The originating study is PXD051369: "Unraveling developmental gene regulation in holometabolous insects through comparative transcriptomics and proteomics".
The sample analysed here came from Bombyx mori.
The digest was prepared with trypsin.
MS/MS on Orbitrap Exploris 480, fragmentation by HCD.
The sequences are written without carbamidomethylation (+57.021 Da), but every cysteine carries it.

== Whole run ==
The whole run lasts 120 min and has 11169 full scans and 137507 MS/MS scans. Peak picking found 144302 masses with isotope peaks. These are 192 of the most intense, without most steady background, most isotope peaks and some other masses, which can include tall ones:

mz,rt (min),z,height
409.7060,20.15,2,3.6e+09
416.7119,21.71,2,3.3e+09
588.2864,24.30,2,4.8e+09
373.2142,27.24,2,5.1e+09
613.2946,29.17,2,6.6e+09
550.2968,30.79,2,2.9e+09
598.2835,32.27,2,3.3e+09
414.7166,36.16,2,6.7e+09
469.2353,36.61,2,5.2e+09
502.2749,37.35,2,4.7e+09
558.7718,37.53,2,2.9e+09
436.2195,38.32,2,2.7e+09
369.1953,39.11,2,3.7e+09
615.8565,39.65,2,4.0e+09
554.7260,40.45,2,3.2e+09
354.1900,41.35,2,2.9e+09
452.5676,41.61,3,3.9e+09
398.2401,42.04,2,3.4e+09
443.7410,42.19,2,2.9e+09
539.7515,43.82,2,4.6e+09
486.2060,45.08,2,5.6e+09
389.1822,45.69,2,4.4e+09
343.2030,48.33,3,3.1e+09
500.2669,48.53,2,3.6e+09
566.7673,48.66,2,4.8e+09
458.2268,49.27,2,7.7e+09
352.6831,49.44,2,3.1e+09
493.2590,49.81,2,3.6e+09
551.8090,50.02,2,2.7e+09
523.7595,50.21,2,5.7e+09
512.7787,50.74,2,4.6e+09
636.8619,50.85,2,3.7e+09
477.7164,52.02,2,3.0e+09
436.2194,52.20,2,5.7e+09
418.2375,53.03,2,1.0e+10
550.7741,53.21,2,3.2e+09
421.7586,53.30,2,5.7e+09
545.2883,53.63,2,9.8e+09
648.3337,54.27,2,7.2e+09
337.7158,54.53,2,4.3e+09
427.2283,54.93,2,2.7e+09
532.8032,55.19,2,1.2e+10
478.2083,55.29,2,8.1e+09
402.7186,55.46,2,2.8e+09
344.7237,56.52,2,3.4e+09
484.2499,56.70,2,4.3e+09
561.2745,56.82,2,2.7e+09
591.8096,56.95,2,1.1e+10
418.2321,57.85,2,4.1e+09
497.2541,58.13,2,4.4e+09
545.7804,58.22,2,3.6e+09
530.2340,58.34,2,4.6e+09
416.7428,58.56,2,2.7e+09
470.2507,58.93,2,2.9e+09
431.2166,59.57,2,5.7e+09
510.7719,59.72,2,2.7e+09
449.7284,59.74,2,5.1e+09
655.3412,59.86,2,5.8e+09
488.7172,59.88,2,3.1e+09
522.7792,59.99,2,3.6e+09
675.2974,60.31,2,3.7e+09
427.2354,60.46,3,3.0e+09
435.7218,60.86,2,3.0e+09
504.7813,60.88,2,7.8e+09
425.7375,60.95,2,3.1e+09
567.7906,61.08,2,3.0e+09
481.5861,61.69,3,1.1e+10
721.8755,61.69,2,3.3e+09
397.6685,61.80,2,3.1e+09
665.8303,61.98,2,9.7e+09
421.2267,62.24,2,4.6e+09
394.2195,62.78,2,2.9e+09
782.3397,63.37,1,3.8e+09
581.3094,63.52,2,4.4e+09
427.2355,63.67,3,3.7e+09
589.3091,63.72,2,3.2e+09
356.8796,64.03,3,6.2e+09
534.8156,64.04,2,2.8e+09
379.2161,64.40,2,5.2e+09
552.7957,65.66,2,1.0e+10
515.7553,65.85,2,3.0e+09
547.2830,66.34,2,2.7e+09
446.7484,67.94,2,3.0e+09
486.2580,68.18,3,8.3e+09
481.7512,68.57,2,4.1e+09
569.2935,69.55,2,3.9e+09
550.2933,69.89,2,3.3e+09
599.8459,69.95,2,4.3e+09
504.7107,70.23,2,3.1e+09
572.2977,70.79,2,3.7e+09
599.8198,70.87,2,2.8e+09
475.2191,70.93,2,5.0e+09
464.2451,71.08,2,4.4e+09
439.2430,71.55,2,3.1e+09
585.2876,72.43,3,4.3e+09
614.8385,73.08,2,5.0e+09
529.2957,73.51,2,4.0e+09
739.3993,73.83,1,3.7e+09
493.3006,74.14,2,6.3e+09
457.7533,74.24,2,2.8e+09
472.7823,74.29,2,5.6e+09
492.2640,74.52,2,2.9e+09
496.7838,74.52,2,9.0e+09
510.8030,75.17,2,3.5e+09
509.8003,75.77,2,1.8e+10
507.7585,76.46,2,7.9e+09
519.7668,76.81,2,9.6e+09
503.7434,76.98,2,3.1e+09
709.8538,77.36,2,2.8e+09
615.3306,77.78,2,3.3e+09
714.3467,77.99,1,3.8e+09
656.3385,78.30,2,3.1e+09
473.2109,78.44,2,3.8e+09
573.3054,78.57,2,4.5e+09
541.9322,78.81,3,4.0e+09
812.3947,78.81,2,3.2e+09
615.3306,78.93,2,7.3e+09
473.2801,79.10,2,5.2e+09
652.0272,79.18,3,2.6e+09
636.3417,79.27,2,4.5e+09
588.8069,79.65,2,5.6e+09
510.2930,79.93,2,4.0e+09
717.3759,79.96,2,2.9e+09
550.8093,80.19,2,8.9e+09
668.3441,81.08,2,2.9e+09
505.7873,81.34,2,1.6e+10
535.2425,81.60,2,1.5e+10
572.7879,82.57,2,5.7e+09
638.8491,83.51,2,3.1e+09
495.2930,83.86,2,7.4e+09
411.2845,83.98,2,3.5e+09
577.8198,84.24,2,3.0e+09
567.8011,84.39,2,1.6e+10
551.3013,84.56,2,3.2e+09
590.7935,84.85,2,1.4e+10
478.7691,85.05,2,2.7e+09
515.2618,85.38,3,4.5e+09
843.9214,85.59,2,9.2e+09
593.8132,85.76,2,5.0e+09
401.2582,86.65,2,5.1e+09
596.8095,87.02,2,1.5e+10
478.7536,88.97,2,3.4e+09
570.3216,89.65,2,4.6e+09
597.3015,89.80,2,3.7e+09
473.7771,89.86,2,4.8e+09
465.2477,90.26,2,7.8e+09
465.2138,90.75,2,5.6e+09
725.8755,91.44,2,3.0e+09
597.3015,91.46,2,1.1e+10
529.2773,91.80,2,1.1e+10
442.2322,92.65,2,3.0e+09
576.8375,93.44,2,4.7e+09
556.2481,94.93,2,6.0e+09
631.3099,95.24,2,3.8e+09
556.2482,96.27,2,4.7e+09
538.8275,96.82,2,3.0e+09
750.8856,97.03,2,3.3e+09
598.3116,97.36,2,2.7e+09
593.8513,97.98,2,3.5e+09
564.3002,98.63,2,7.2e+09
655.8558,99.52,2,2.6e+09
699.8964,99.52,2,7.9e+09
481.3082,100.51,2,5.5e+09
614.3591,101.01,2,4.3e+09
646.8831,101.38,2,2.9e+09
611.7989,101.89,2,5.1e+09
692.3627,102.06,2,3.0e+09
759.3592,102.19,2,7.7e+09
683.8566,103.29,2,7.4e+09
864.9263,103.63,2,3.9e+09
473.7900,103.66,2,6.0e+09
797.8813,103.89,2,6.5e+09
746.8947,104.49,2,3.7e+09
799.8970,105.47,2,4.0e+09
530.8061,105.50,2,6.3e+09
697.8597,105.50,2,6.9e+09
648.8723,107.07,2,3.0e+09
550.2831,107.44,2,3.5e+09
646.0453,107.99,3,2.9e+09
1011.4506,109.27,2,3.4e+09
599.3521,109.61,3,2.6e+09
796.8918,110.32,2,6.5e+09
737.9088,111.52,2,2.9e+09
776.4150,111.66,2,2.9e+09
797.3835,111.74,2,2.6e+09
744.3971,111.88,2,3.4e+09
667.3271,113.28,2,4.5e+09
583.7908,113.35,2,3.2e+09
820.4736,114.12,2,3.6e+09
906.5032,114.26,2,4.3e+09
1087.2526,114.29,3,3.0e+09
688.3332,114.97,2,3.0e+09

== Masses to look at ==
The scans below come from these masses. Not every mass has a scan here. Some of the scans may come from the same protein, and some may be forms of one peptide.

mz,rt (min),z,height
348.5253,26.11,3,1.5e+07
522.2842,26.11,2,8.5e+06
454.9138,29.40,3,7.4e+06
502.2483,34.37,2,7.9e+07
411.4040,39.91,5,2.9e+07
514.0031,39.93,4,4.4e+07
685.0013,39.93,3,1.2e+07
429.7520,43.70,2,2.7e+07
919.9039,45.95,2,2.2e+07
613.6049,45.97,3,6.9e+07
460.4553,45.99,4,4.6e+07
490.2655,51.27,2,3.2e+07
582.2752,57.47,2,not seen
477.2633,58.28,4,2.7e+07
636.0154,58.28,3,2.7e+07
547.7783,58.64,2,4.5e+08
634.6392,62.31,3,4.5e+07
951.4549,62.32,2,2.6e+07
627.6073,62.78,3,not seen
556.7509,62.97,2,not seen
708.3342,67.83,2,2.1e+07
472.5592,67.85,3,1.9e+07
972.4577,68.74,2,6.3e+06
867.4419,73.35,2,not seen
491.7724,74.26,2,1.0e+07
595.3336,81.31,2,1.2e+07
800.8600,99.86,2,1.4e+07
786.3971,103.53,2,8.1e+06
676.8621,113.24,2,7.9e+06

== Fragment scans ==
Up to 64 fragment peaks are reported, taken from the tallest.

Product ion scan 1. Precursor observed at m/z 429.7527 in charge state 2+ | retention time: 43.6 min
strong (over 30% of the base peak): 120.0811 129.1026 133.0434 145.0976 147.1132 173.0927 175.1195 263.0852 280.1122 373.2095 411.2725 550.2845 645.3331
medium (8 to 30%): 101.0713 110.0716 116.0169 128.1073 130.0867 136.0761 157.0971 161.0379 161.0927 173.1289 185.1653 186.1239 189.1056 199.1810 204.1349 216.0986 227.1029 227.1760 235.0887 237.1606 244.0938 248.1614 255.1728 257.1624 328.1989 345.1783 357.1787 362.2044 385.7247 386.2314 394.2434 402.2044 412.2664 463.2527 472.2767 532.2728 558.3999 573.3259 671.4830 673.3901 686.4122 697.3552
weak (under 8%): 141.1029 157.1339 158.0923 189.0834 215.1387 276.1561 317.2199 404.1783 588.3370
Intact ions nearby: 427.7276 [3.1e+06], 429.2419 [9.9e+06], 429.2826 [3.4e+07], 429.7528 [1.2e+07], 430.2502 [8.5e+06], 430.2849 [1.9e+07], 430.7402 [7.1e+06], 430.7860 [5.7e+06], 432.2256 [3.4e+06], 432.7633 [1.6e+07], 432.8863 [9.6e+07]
Proposed sequence: TAITVPEK, almost certain
Assignments: y1 at 147.11 | y2 at 276.16 | y3 at 373.21 | y4 at 472.28 | y5 at 573.33 | y6 at 686.41 | b2 at 173.09 | y1-H2O at 129.10 | y1-NH3 at 130.09 | a2 at 145.10

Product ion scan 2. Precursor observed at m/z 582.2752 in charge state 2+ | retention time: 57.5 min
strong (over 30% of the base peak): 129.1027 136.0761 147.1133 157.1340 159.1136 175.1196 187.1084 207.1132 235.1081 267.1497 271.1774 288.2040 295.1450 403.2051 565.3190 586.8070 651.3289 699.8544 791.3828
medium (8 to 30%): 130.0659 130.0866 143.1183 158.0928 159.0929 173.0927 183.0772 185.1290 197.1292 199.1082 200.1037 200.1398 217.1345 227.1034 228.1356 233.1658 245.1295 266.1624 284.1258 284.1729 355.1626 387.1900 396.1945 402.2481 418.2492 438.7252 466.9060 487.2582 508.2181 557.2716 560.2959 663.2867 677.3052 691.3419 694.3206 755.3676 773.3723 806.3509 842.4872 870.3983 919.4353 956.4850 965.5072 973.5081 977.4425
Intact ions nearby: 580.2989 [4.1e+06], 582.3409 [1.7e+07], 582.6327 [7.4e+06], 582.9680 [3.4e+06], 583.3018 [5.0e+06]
Proposed sequence: SVADPHTGDHK, almost certain
Assignments: y1 at 147.11 | y2 at 284.17 | y5 at 557.27 | y7 at 791.38 | y7^2 at 396.19 | y9 at 977.44 | b2 at 187.11 | y1-H2O at 129.10 | y1-NH3 at 130.09 | y2-H2O at 266.16 | y2-NH3 at 267.15 | y6-NH3 at 677.31 | y7-H2O at 773.37 | y7-H2O^2 at 387.19 | b4-H2O at 355.16 | a2 at 159.11 | int ADP at 284.13 | int PHTGD at 508.22

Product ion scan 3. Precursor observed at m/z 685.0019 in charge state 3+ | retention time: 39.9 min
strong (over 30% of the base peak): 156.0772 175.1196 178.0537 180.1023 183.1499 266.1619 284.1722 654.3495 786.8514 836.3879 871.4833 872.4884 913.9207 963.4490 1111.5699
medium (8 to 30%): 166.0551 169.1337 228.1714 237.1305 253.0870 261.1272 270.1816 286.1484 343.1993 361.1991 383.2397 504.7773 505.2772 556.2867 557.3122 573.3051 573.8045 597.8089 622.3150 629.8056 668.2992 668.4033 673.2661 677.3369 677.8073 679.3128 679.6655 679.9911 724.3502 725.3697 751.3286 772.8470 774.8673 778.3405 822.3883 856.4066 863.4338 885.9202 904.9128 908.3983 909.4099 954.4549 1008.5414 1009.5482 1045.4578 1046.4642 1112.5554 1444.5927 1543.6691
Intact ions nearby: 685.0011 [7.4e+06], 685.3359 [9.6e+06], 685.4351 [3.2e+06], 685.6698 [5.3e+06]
Proposed sequence: KVDYTADDHHGFNAVVHK, highly likely
Assignments: y2 at 284.17 | y3 at 383.24 | y8 at 871.48 | y9 at 1008.54 | y9^2 at 504.78 | y10^2 at 573.31 | b2 at 228.17 | b3 at 343.20 | b8 at 908.40 | b9 at 1045.46 | y2-H2O at 266.16 | y16-NH3^2 at 904.91 | int AVV at 270.18 | y9^2 13C at 505.28 | y10^2 13C at 573.80 | y8 13C at 872.49 | b9 13C at 1046.46

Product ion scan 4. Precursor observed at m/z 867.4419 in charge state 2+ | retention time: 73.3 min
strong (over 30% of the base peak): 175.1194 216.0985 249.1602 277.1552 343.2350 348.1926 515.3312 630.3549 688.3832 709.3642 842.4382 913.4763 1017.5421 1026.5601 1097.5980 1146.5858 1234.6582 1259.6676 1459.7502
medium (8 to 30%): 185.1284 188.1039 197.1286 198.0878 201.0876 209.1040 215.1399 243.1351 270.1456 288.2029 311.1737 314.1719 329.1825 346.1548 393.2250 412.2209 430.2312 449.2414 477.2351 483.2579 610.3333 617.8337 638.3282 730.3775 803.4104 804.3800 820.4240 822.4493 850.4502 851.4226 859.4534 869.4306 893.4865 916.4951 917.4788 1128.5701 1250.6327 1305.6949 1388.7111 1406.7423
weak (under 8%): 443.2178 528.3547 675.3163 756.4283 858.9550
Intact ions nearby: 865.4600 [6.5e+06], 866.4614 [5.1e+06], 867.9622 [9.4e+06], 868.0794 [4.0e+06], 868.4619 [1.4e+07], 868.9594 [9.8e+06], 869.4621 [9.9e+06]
Proposed sequence: unidentified

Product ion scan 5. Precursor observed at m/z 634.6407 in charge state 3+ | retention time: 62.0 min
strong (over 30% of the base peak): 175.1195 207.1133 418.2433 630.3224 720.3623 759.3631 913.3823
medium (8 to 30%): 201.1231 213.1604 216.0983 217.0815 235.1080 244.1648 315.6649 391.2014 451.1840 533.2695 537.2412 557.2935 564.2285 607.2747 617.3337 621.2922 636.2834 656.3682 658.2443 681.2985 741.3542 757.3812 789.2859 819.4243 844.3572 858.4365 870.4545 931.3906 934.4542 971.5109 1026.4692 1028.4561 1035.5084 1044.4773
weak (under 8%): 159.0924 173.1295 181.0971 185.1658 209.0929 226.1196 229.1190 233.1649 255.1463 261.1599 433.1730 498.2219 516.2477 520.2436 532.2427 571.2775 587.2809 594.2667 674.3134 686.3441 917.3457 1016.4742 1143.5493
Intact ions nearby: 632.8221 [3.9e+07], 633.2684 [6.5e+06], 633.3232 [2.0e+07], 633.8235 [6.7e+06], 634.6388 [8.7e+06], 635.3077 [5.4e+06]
Proposed sequence: DGGAVHGSYSLVEPDGSVR, almost certain
Assignments: y1 at 175.12 | y4 at 418.24 | y5 at 533.27 | y6 at 630.32 | y6^2 at 315.66 | y7 at 759.36 | y8 at 858.44 | y9 at 971.51 | b6 at 537.24 | b7 at 594.27 | b8 at 681.30 | b9 at 844.36 | b10 at 931.39 | b11 at 1044.48 | b12 at 1143.55 | y5-NH3 at 516.25 | y7-H2O at 741.35 | b10-H2O at 913.38 | b11-H2O at 1026.47 | int SL-CO at 173.13 | int LV-CO at 185.17 | int SL at 201.12 | int LV at 213.16 | int VE at 229.12
Likely also present: SFTDVVTEM[Oxidation]PK (2+, m/z 635.31): b2 at 235.11 | y2 at 244.16 | y3 at 391.20 | b4 at 451.18 | y4 at 520.24 | y5 at 621.29 | y6 at 720.36 | y8 at 934.45 | y9 at 1035.51

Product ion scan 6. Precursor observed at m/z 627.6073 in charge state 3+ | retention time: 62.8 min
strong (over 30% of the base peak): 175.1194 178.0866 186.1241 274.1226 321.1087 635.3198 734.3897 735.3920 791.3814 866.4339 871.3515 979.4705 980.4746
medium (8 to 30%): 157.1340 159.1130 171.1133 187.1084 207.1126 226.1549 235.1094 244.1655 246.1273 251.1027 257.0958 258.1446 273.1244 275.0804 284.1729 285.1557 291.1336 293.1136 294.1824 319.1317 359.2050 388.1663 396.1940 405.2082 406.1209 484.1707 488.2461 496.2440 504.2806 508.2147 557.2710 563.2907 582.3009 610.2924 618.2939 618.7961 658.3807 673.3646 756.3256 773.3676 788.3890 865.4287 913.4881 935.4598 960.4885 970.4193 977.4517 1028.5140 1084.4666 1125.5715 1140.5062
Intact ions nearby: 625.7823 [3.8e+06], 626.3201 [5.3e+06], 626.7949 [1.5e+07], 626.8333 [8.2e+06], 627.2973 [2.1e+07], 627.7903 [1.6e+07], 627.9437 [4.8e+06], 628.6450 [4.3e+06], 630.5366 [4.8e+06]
Proposed sequence: [Acetyl]-YDYAYSVADPHTGDHK, about even
Assignments: y2 at 284.17 | y5 at 557.27 | y7 at 791.38 | y7^2 at 396.19 | y9 at 977.45 | b2 at 321.11 | b3 at 484.17 | y7-H2O at 773.37 | a1 at 178.09 | a2 at 293.11

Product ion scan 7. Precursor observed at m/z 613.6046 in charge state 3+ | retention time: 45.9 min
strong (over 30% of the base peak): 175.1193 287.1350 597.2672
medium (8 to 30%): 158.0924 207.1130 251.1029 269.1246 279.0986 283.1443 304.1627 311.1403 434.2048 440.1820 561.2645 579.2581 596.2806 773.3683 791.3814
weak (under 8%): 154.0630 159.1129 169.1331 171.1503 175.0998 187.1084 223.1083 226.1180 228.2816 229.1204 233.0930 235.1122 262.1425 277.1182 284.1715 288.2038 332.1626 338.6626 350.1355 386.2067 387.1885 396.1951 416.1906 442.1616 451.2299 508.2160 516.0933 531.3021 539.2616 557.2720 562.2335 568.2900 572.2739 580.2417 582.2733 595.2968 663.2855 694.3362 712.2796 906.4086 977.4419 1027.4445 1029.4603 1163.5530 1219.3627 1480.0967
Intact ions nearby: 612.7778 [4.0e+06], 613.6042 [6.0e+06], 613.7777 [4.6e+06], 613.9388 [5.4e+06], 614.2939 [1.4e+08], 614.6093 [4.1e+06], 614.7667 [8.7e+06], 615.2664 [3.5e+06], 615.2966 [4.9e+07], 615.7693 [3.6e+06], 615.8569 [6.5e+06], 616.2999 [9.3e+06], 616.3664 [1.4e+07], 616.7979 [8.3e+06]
Compared with scan 2, the neutral mass is about 675.26 Da heavier. Recurring here: that scan's y2, y5, y7, y7^2 and y9.
Proposed sequence: YDYAYSVADPHTGDHK, almost certain
Assignments: y2 at 284.17 | y5 at 557.27 | y6 at 694.34 | y7 at 791.38 | y7^2 at 396.20 | y8 at 906.41 | y9 at 977.44 | y11 at 1163.55 | y11^2 at 582.27 | b2 at 279.10 | b3 at 442.16 | y5-H2O at 539.26 | y6-H2O^2 at 338.66 | y7-H2O at 773.37 | y7-H2O^2 at 387.19 | a2 at 251.10 | int DYA at 350.14 | int PHTGD at 508.22

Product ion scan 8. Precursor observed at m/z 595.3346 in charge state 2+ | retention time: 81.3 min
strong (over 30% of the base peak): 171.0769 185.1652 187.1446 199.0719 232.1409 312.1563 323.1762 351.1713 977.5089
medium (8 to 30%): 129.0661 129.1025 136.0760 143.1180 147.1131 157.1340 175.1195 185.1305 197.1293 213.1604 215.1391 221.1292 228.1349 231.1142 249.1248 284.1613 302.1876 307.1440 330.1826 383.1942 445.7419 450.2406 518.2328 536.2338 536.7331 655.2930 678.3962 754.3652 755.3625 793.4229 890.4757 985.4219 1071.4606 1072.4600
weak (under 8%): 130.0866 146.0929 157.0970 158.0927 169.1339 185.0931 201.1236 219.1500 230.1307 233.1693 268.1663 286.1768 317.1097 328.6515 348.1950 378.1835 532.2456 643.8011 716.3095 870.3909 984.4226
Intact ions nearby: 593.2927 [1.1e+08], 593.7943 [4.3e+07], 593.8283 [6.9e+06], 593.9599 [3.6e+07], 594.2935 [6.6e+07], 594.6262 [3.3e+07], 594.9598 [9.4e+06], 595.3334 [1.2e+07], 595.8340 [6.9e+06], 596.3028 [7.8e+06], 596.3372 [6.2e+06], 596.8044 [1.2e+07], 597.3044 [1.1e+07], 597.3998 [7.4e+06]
Proposed sequence: IVSPDGSVLFR, almost certain
Assignments: y1 at 175.12 | y6 at 678.40 | y7 at 793.42 | y8 at 890.48 | y8^2 at 445.74 | y9 at 977.51 | b2 at 213.16 | y1-NH3 at 158.09 | y5-H2O^2 at 302.19 | a2 at 185.17

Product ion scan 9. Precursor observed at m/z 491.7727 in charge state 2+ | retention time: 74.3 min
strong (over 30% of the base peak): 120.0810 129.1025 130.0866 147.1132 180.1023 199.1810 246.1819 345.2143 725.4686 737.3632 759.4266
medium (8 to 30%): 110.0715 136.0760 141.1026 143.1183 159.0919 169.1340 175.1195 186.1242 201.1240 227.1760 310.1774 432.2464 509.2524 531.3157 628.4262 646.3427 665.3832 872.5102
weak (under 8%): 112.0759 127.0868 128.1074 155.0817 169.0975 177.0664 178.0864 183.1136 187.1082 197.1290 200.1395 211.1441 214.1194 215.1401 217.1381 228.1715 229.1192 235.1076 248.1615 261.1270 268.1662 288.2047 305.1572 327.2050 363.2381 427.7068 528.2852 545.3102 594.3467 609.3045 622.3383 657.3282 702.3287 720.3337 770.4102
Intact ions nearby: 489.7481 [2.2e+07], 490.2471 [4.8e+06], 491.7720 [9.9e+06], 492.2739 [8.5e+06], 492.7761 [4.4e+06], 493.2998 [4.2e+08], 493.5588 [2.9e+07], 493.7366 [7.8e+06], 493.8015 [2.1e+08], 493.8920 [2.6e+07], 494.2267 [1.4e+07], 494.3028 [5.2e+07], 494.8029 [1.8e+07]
Proposed sequence: [Acetyl]-RFYLDVK, more likely than not
Assignments: y1 at 147.11 | y2 at 246.18 | b3 at 509.25 | b4 at 622.34 | b5 at 737.36 | y1-H2O at 129.10 | y1-NH3 at 130.09 | y2-H2O at 228.17 | y5-H2O^2 at 310.18 | b5-NH3 at 720.33 | imm F at 120.08 | imm Y at 136.08

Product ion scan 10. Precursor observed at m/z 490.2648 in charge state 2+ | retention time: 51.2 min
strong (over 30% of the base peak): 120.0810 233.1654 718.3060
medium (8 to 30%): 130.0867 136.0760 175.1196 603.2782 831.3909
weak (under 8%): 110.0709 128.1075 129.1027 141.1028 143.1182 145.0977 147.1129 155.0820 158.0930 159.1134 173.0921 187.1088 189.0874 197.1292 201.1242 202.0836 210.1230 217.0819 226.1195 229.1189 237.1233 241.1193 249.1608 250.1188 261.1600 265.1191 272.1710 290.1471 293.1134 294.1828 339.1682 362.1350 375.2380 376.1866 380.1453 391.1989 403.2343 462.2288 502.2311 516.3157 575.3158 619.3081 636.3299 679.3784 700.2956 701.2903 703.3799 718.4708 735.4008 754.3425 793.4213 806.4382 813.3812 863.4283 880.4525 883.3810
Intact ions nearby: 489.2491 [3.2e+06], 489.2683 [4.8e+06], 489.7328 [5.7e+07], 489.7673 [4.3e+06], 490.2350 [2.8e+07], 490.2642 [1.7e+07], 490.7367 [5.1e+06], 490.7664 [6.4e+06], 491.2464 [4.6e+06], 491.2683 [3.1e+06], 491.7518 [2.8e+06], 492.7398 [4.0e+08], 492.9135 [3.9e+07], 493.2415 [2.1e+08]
Proposed sequence: VSNYIIDR, almost certain
Assignments: y1 at 175.12 | y2 at 290.15 | y3 at 403.23 | y4 at 516.32 | y5 at 679.38 | y6 at 793.42 | y7 at 880.45 | b2 at 187.11 | y1-NH3 at 158.09 | y7-NH3 at 863.43 | a2 at 159.11 | imm Y at 136.08

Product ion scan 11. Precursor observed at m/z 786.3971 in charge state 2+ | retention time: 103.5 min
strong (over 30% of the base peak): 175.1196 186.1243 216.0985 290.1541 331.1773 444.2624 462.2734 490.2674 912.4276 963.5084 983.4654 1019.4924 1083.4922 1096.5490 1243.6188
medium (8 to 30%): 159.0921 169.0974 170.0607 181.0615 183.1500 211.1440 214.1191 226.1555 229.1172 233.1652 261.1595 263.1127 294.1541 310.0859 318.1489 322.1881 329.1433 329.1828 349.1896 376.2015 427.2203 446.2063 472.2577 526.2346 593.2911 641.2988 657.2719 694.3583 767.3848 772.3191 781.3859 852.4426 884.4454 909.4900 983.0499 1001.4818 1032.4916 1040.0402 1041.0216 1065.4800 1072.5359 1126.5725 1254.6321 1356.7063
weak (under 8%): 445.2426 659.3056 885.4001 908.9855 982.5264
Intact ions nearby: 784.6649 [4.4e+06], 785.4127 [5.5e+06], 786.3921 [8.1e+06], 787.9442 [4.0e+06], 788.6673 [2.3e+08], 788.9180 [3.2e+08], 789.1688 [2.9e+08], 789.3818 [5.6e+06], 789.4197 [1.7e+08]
Proposed sequence: SQIFLAMSTAAEFR, almost certain
Assignments: y1 at 175.12 | y2 at 322.19 | y6 at 694.36 | y7 at 781.39 | y8 at 912.43 | y9 at 983.47 | y10 at 1096.55 | y11 at 1243.62 | y12 at 1356.71 | b2 at 216.10 | b3 at 329.18

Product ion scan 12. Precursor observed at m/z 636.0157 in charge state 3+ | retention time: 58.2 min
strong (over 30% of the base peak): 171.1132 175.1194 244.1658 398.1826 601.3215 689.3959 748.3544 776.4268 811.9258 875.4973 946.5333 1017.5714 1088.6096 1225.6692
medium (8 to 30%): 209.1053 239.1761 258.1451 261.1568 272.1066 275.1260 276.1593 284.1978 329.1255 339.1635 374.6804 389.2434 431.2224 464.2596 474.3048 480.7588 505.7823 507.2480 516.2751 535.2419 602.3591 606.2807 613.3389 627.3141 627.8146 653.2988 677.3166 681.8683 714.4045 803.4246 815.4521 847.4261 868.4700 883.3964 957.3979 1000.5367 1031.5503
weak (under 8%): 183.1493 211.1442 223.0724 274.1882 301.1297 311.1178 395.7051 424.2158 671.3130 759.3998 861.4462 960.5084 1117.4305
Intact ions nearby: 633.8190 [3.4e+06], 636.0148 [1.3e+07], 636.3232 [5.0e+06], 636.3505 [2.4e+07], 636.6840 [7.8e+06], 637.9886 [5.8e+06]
Proposed sequence: GLLPYHHAAAVSSQSIVR, almost certain
Assignments: y1 at 175.12 | y2 at 274.19 | y4 at 474.30 | y5 at 602.36 | y6 at 689.40 | y7 at 776.43 | y8 at 875.50 | y9 at 946.53 | y10 at 1017.57 | y11 at 1088.61 | y12 at 1225.67 | y12^2 at 613.34 | y13^2 at 681.87 | y15^2 at 811.93 | y16^2 at 868.47 | b2 at 171.11 | b3 at 284.20 | b9 at 960.51 | b9^2 at 480.76 | b10 at 1031.55 | b10^2 at 516.28 | y7-NH3 at 759.40 | y10-NH3 at 1000.54 | int LP-CO at 183.15 | int HA at 209.11 | int LP at 211.14 | int AVS at 258.15 | int HH at 275.13 | int YH at 301.13 | int PYH at 398.18 | int PYHH at 535.24 | int PYHHA at 606.28 | int PYHHAA at 677.32

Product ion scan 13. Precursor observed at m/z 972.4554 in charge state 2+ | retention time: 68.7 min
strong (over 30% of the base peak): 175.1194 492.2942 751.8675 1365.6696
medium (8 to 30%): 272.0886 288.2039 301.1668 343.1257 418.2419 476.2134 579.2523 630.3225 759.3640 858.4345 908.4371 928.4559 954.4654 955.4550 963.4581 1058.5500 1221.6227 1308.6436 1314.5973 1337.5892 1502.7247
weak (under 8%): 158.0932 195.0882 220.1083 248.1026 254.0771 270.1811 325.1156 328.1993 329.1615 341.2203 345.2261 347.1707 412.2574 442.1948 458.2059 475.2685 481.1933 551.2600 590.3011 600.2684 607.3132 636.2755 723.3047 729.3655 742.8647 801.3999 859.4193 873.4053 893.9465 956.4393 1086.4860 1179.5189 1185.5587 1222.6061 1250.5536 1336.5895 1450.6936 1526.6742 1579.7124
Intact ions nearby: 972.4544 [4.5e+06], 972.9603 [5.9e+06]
Relative to scan 5, this peptide measures about 42.00 Da heavier. The peaks in common include scan 5's y1, y4, y6, y7 and y8. Moved by the same mass: that scan's b7 to 636.28, b8 to 723.30, b11 to 1086.49, b12 to 1185.56.
Proposed sequence: [Acetyl]-DGGAVHGSYSLVEPDGSVR, more likely than not
Assignments: y1 at 175.12 | y4 at 418.24 | y6 at 630.32 | y7 at 759.36 | y8 at 858.43 | y10 at 1058.55 | y11 at 1221.62 | y12 at 1308.64 | y13 at 1365.67 | y14 at 1502.72 | y14^2 at 751.87 | y15^2 at 801.40 | y18^2 at 893.95 | b3 at 272.09 | b4 at 343.13 | b5 at 442.19 | b6 at 579.25 | b7 at 636.28 | b8 at 723.30 | b11 at 1086.49 | b12 at 1185.56 | b13 at 1314.60 | b15 at 1526.67 | y1-NH3 at 158.09 | y14-H2O^2 at 742.86 | b3-H2O at 254.08 | b4-H2O at 325.12 | a6 at 551.26 | prec-H2O^2 at 963.46 | int HG at 195.09

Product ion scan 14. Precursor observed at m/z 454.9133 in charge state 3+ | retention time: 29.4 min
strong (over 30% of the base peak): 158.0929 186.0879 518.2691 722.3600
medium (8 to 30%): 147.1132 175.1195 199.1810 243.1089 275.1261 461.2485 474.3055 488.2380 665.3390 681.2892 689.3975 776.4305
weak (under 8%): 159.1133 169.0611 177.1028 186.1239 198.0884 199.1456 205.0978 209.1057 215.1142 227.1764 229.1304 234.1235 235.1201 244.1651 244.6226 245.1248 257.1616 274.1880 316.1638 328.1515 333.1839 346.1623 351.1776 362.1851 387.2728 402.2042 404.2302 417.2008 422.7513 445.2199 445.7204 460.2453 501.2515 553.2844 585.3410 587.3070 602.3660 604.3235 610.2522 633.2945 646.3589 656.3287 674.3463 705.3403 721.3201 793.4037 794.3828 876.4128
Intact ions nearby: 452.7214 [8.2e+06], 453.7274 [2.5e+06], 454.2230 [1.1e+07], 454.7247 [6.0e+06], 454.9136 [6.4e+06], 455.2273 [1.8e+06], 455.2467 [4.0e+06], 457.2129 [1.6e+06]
Relative to scan 12, the neutral mass is about 543.31 Da lighter. The peaks in common include that scan's y1, y2, y4, y5, y6 and y7. Shifted by that mass, divided by the ion's charge: that scan's b9 to 417.20 (b4 here), b9^2 to 209.11 (b4^2 here), b10 to 488.24 (b5 here), b10^2 to 244.62 (b5^2 here).
Proposed sequence: HHAAAVSSQSIVR, almost certain
Assignments: y1 at 175.12 | y2 at 274.19 | y3 at 387.27 | y4 at 474.31 | y5 at 602.37 | y6 at 689.40 | y7 at 776.43 | b2 at 275.13 | b3 at 346.16 | b4 at 417.20 | b4^2 at 209.11 | b5 at 488.24 | b5^2 at 244.62 | b6 at 587.31 | b9^2 at 445.22 | y1-NH3 at 158.09 | y2-NH3 at 257.16 | y5-NH3 at 585.34 | b3-H2O at 328.15 | b7-H2O at 656.33 | a5 at 460.25 | int HAAA at 351.18

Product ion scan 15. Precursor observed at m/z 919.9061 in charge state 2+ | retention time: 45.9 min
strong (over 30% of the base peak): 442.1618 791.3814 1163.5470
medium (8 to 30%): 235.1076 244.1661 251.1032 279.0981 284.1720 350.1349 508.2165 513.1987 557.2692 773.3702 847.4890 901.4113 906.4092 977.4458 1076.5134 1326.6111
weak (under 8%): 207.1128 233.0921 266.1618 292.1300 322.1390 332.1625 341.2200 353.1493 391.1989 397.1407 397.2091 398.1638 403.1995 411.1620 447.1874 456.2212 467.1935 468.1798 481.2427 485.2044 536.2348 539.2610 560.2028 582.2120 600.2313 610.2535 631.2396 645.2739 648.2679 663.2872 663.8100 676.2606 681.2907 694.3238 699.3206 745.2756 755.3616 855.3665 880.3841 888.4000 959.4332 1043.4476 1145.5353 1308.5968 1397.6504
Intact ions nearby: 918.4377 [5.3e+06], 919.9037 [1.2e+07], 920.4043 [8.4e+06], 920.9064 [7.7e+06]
Same neutral mass as scan 7, in a different charge state and at about the same time. The peaks in common include that scan's b3, y2, y5, y6, y7, y8, y9 and y11.
Proposed sequence: YDYAYSVADPHTGDHK, almost certain
Assignments: y2 at 284.17 | y4 at 456.22 | y5 at 557.27 | y6 at 694.32 | y7 at 791.38 | y8 at 906.41 | y9 at 977.45 | y10 at 1076.51 | y11 at 1163.55 | y12 at 1326.61 | y12^2 at 663.81 | y13 at 1397.65 | y13^2 at 699.32 | b2 at 279.10 | b3 at 442.16 | b4 at 513.20 | b5 at 676.26 | y2-H2O at 266.16 | y5-H2O at 539.26 | y7-H2O at 773.37 | y8-H2O at 888.40 | y9-H2O at 959.43 | y11-H2O at 1145.54 | y12-H2O at 1308.60 | a2 at 251.10 | a4 at 485.20 | a5 at 648.27 | int YA-CO at 207.11 | int YA at 235.11 | int AYS at 322.14 | int DYA at 350.13 | int HTGD at 411.16 | int PHTGD at 508.22 | int PHTGDH at 645.27

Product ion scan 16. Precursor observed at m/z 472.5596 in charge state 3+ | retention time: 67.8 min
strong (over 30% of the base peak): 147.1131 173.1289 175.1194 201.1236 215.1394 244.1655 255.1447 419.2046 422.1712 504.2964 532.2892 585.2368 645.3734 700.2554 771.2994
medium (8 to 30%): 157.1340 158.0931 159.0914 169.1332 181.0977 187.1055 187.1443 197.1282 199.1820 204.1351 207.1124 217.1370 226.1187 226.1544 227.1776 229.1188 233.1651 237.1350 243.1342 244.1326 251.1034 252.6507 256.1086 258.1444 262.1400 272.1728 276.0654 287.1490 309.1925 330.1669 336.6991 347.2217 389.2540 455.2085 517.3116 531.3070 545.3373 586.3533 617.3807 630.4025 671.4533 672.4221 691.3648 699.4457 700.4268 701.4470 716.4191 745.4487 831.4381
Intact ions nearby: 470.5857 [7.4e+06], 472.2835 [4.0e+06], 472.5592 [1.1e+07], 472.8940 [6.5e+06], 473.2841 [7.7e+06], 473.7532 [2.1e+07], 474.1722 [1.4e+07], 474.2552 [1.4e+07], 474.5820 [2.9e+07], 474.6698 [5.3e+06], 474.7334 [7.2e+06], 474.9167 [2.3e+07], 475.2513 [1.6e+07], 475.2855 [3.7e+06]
Proposed sequence: FRDILADYCDK, almost certain
Assignments: y1 at 147.11 | y2 at 262.14 | y3 at 422.17 | y4 at 585.24 | y5 at 700.26 | y6 at 771.30 | b3 at 419.20 | b4 at 532.29 | b5 at 645.37 | b7 at 831.44 | y2-H2O at 244.13 | b2-NH3 at 287.15 | a4 at 504.30 | a5 at 617.38

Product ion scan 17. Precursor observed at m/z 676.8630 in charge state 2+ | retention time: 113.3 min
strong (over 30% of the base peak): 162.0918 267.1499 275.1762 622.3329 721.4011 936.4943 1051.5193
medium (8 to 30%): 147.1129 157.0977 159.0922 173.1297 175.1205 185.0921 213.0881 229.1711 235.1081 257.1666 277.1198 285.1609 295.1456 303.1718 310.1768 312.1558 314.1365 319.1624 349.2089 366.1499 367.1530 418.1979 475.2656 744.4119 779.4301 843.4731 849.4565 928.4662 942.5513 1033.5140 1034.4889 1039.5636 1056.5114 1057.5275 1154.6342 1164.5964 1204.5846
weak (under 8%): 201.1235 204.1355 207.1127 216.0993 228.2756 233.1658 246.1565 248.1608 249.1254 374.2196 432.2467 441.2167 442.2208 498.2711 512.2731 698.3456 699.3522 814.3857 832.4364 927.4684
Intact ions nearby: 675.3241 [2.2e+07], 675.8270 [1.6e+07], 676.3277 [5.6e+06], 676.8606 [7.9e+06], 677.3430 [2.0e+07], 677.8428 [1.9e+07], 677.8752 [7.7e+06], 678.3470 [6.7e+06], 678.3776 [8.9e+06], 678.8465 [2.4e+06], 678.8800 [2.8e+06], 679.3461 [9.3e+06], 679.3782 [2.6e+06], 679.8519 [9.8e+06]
Proposed sequence: SPEFLSLFIDGK, highly likely
Assignments: y1 at 147.11 | y2 at 204.14 | y3 at 319.16 | y4 at 432.25 | y7 at 779.43 | b2 at 185.09 | b3 at 314.14 | a2 at 157.10

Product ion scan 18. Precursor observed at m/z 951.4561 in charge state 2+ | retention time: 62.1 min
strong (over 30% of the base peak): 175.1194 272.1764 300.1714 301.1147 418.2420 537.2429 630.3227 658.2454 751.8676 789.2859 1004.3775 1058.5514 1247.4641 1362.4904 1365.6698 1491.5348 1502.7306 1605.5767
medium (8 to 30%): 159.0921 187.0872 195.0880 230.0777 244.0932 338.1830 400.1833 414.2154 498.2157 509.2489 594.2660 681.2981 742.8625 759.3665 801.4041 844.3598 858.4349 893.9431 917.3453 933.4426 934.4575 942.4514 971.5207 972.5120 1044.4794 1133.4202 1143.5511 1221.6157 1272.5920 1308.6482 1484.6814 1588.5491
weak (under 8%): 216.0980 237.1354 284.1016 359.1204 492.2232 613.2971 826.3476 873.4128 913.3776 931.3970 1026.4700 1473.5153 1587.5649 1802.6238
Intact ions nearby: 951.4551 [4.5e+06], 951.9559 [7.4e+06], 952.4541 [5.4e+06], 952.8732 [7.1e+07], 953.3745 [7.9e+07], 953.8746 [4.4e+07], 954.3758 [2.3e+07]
Same neutral mass as scan 5, in a different charge state and at about the same time. The peaks in common include that scan's b11, b12, y1, y4, y6, y7, y8 and y9.
Proposed sequence: DGGAVHGSYSLVEPDGSVR, almost certain
Assignments: y1 at 175.12 | y4 at 418.24 | y6 at 630.32 | y7 at 759.37 | y8 at 858.43 | y9 at 971.52 | y10 at 1058.55 | y11 at 1221.62 | y12 at 1308.65 | y13 at 1365.67 | y14 at 1502.73 | y14^2 at 751.87 | y15^2 at 801.40 | y18^2 at 893.94 | b3 at 230.08 | b4 at 301.11 | b5 at 400.18 | b6 at 537.24 | b7 at 594.27 | b8 at 681.30 | b9 at 844.36 | b10 at 931.40 | b11 at 1044.48 | b12 at 1143.55 | b13 at 1272.59 | b15 at 1484.68 | y6-NH3 at 613.30 | y14-H2O^2 at 742.86 | b9-H2O at 826.35 | b10-H2O at 913.38 | b11-H2O at 1026.47 | a6 at 509.25 | prec-H2O^2 at 942.45 | int HG at 195.09 | int VH at 237.14

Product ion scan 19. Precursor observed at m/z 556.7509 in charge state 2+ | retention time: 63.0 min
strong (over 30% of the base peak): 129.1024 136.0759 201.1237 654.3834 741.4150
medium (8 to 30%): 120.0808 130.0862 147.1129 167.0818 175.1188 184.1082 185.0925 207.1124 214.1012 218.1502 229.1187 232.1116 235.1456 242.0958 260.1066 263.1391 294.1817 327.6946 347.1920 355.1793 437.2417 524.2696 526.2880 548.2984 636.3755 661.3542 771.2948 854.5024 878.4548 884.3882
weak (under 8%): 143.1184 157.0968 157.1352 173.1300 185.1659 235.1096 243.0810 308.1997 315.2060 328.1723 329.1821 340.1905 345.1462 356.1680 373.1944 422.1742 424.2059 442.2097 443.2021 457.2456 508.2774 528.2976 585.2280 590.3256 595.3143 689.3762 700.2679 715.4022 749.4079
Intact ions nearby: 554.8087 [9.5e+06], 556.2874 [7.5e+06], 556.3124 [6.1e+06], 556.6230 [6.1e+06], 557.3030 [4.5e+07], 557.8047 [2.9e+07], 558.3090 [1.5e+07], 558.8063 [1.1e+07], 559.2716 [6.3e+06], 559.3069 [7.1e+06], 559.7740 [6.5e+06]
Compared with scan 16, the neutral mass is about 303.17 Da lighter. Recurring here: scan 16's y1, y3, y4, y5 and y6. Shifted by that mass: scan 16's b4 to 229.12 (b2 here).
Proposed sequence: DILADYCDK, almost certain
Assignments: y1 at 147.11 | y3 at 422.17 | y4 at 585.23 | y5 at 700.27 | y6 at 771.29 | y7 at 884.39 | b2 at 229.12 | y1-H2O at 129.10 | y1-NH3 at 130.09 | a2 at 201.12 | imm Y at 136.08
Likely also present: QMISPPIEAK (2+, m/z 557.31): y2 at 218.15 | b2 at 260.11 | y3 at 347.19 | y6 at 654.38 | y7 at 741.42 | y8 at 854.50

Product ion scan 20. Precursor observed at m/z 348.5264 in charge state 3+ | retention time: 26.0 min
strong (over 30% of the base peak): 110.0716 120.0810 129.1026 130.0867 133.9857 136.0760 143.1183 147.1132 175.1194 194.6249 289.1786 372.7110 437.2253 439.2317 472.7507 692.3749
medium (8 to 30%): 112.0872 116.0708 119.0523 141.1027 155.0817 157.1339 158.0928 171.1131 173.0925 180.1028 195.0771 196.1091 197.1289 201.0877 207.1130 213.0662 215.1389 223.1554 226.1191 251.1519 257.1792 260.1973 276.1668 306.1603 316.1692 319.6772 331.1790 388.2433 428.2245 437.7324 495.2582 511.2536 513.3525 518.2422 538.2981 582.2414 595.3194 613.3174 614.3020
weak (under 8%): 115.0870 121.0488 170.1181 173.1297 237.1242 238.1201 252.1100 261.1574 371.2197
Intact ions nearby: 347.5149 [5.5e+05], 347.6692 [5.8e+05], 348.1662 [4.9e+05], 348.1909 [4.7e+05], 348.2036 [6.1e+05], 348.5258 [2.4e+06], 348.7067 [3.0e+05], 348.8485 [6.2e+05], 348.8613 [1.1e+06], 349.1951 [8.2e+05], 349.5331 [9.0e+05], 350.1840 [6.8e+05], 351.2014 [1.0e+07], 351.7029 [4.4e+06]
Proposed sequence: VAEIGADGRR, almost certain
Assignments: y1 at 175.12 | y3 at 388.24 | y3^2 at 194.62 | y6^2 at 316.17 | y7^2 at 372.71 | y9^2 at 472.75 | b2 at 171.11 | y1-NH3 at 158.09 | y3-NH3 at 371.22 | y6-H2O at 613.32 | y6-NH3 at 614.30 | y8-H2O^2 at 428.22 | a2 at 143.12 | imm R-NH3 at 112.09

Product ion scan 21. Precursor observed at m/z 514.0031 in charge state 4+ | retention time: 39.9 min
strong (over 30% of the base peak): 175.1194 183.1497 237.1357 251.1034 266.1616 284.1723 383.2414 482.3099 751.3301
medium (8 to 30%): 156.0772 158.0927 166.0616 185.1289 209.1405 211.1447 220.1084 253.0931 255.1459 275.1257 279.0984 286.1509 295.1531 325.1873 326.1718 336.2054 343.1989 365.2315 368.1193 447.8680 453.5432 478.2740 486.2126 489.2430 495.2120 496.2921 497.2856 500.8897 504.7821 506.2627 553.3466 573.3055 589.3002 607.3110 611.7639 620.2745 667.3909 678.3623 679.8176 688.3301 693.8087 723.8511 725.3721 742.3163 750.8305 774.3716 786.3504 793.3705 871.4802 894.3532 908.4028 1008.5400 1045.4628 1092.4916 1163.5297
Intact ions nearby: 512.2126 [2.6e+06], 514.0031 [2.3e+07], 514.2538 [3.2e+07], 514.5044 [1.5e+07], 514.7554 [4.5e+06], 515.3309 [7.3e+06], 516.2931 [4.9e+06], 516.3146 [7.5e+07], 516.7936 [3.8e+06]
Same neutral mass as scan 3, at another charge and at about the same time. Shared peaks include that scan's b3, b8, b9, y2, y3, y8, y9 and y10^2.
Proposed sequence: KVDYTADDHHGFNAVVHK, almost certain
Assignments: y2 at 284.17 | y3 at 383.24 | y4 at 482.31 | y5 at 553.35 | y6 at 667.39 | y8 at 871.48 | y9 at 1008.54 | y10^2 at 573.31 | y12^2 at 688.33 | y13^2 at 723.85 | y14^2 at 774.37 | b3 at 343.20 | b4 at 506.26 | b5 at 607.31 | b7 at 793.37 | b8 at 908.40 | b9 at 1045.46 | b11^2 at 620.27 | b12^2 at 693.81 | b13^2 at 750.83 | b13^3 at 500.89 | b14^2 at 786.35 | y2-H2O at 266.16 | y3-H2O at 365.23 | y12-NH3^2 at 679.82 | b2-NH3 at 211.14 | b3-H2O at 325.19 | b3-NH3 at 326.17 | b5-H2O at 589.30 | b5-H2O^2 at 295.15 | b11-NH3^2 at 611.76 | b13-NH3^2 at 742.32 | int VH-CO at 209.14 | int VH at 237.14 | int DY-CO at 251.10 | int DH at 253.09 | int HH at 275.13 | int DY at 279.10 | int VVH at 336.21 | int DDH at 368.12 | b13^2 13C at 751.33

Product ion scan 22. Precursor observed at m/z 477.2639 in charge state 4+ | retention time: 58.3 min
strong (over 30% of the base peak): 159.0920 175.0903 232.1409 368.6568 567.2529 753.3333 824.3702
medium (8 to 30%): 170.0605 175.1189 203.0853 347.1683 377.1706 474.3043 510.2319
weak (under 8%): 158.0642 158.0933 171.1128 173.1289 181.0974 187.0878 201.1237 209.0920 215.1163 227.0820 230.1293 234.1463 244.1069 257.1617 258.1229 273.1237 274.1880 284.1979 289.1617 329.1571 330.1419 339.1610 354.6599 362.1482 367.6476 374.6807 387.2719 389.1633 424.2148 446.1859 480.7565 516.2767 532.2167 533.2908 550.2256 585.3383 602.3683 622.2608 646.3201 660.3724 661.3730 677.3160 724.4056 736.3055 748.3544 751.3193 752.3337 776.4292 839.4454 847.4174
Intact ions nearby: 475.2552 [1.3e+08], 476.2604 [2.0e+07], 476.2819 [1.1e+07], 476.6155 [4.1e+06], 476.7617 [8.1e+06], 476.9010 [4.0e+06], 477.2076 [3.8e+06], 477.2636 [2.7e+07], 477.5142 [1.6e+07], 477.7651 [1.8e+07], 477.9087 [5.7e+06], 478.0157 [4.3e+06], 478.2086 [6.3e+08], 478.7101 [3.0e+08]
Same neutral mass as scan 12, in a different charge state and at about the same time. Shared peaks include that scan's b3, b9^2, b10^2, y1, y2, y4, y5 and y7.
Proposed sequence: GLLPYHHAAAVSSQSIVR, highly likely
Assignments: y1 at 175.12 | y2 at 274.19 | y3 at 387.27 | y4 at 474.30 | y5 at 602.37 | y7 at 776.43 | b2 at 171.11 | b3 at 284.20 | b9^2 at 480.76 | b10^2 at 516.28 | y1-NH3 at 158.09 | y2-NH3 at 257.16 | y5-NH3 at 585.34

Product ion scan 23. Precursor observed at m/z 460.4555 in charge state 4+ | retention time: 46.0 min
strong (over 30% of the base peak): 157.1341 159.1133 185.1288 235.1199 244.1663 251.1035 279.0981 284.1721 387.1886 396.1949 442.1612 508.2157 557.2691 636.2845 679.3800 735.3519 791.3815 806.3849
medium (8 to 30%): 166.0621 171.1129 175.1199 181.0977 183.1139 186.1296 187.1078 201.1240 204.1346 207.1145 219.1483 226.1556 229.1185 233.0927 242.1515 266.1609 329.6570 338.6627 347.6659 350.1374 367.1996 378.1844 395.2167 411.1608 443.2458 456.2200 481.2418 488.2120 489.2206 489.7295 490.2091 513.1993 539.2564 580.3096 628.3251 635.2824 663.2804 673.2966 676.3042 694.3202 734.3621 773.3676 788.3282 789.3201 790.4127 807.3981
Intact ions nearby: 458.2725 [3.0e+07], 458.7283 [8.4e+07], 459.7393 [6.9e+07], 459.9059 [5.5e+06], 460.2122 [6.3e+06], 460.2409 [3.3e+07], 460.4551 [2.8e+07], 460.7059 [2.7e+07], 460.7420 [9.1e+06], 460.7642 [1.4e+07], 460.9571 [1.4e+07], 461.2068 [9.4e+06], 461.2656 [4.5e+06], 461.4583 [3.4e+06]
Same neutral mass as scan 7, in a different charge state and at about the same time. Recurring here: that scan's b2, b3, y2, y5, y7 and y7^2.
Proposed sequence: YDYAYSVADPHTGDHK, almost certain
Assignments: y2 at 284.17 | y4 at 456.22 | y5 at 557.27 | y6^2 at 347.67 | y7 at 791.38 | y7^2 at 396.19 | b2 at 279.10 | b3 at 442.16 | b4 at 513.20 | y2-H2O at 266.16 | y5-H2O at 539.26 | y6-H2O^2 at 338.66 | y7-H2O at 773.37 | y7-H2O^2 at 387.19 | a2 at 251.10 | int DYA at 350.14 | int HTGD at 411.16 | int PHTGD at 508.22

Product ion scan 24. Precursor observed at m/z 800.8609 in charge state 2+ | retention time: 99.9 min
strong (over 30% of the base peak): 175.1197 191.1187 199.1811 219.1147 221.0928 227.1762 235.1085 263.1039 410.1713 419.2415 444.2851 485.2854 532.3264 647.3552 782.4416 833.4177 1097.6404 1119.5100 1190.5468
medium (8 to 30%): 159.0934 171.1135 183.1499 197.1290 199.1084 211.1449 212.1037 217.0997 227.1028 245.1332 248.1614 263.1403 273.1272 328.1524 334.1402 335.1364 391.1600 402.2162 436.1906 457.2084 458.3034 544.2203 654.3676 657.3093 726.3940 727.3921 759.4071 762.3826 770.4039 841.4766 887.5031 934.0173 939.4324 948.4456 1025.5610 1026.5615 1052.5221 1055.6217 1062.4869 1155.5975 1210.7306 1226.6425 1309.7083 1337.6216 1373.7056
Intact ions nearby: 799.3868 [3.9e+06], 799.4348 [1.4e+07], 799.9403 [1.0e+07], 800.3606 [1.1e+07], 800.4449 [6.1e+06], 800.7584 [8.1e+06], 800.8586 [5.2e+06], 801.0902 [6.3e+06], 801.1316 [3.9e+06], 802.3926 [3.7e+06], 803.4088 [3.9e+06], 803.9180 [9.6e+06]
Proposed sequence: FDFAGNDADDLPFR isolated at M+1, almost certain
Assignments: y1 at 175.12 | y3 at 419.24 | y4 at 532.33 | y5 at 647.36 | y6 at 762.38 | y7 at 833.42 | y8 at 948.45 | y9 at 1062.49 | y10 at 1119.51 | y11 at 1190.55 | y12 at 1337.62 | b2 at 263.10 | b3 at 410.17 | y3-NH3 at 402.22 | a2 at 235.11 | int DFA at 334.14 | int DFAG at 391.16

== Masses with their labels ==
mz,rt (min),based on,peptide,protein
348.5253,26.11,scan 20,VAEIGADGRR,Pur-alpha (A0A8R2GF17)
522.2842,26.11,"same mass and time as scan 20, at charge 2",VAEIGADGRR,Pur-alpha (A0A8R2GF17)
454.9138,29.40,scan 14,HHAAAVSSQSIVR,BmorCPR83
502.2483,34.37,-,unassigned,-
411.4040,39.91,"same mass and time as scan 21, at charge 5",KVDYTADDHHGFNAVVHK,BmorCPR83
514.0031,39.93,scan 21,KVDYTADDHHGFNAVVHK,BmorCPR83
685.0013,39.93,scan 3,KVDYTADDHHGFNAVVHK,BmorCPR83
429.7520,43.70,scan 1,TAITVPEK,Pur-alpha (A0A8R2GF17)
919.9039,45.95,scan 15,YDYAYSVADPHTGDHK,BmorCPR83
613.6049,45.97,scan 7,YDYAYSVADPHTGDHK,BmorCPR83
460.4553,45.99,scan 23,YDYAYSVADPHTGDHK,BmorCPR83
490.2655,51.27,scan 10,VSNYIIDR,Adapter molecule Crk (A0A8R2DKG6)
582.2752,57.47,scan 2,SVADPHTGDHK,BmorCPR83
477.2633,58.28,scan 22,GLLPYHHAAAVSSQSIVR,BmorCPR83
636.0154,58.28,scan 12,GLLPYHHAAAVSSQSIVR,BmorCPR83
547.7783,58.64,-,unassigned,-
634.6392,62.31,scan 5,DGGAVHGSYSLVEPDGSVR,BmorCPR83
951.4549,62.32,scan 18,DGGAVHGSYSLVEPDGSVR,BmorCPR83
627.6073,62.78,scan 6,[Acetyl]-YDYAYSVADPHTGDHK (only a guess),"BmorCPR83, if the peptide is right"
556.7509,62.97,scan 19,DILADYCDK,Pur-alpha (A0A8R2GF17)
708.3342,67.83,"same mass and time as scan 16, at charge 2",FRDILADYCDK,Pur-alpha (A0A8R2GF17)
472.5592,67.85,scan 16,FRDILADYCDK,Pur-alpha (A0A8R2GF17)
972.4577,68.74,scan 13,[Acetyl]-DGGAVHGSYSLVEPDGSVR (uncertain),"BmorCPR83, if the peptide is right"
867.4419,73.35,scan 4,unassigned,-
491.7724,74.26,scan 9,[Acetyl]-RFYLDVK (uncertain),"Pur-alpha (A0A8R2GF17), if the peptide is right"
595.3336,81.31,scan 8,IVSPDGSVLFR,Adapter molecule Crk (A0A8R2DKG6)
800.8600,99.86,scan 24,FDFAGNDADDLPFR isolated at M+1,Adapter molecule Crk (A0A8R2DKG6)
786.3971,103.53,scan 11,SQIFLAMSTAAEFR,Pur-alpha (A0A8R2GF17)
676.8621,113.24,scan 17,SPEFLSLFIDGK,Cullin family profile domain-containing protein (A0A8R2LU80)

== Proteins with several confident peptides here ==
- Scans 1, 11, 16, 19 and 20: 5 peptides of Pur-alpha (A0A8R2GF17). These scans cover residues 66-89, 225-232 and 237-247 of its 295 residues. Scan 9 may belong here too.
- Scans 2, 3, 5, 7, 12, 14, 15, 18, 21, 22 and 23: 6 peptides of Putative cuticle protein (BmorCPR83, C0H6S5). These scans cover residues 18-35, 94-109 and 116-152 of its 197 residues. Scans 6 and 13 may belong here too.
- Scans 8, 10 and 24: 3 peptides of Adapter molecule Crk (A0A8R2DKG6). These scans cover residues 72-90 and 143-156 of its 284 residues.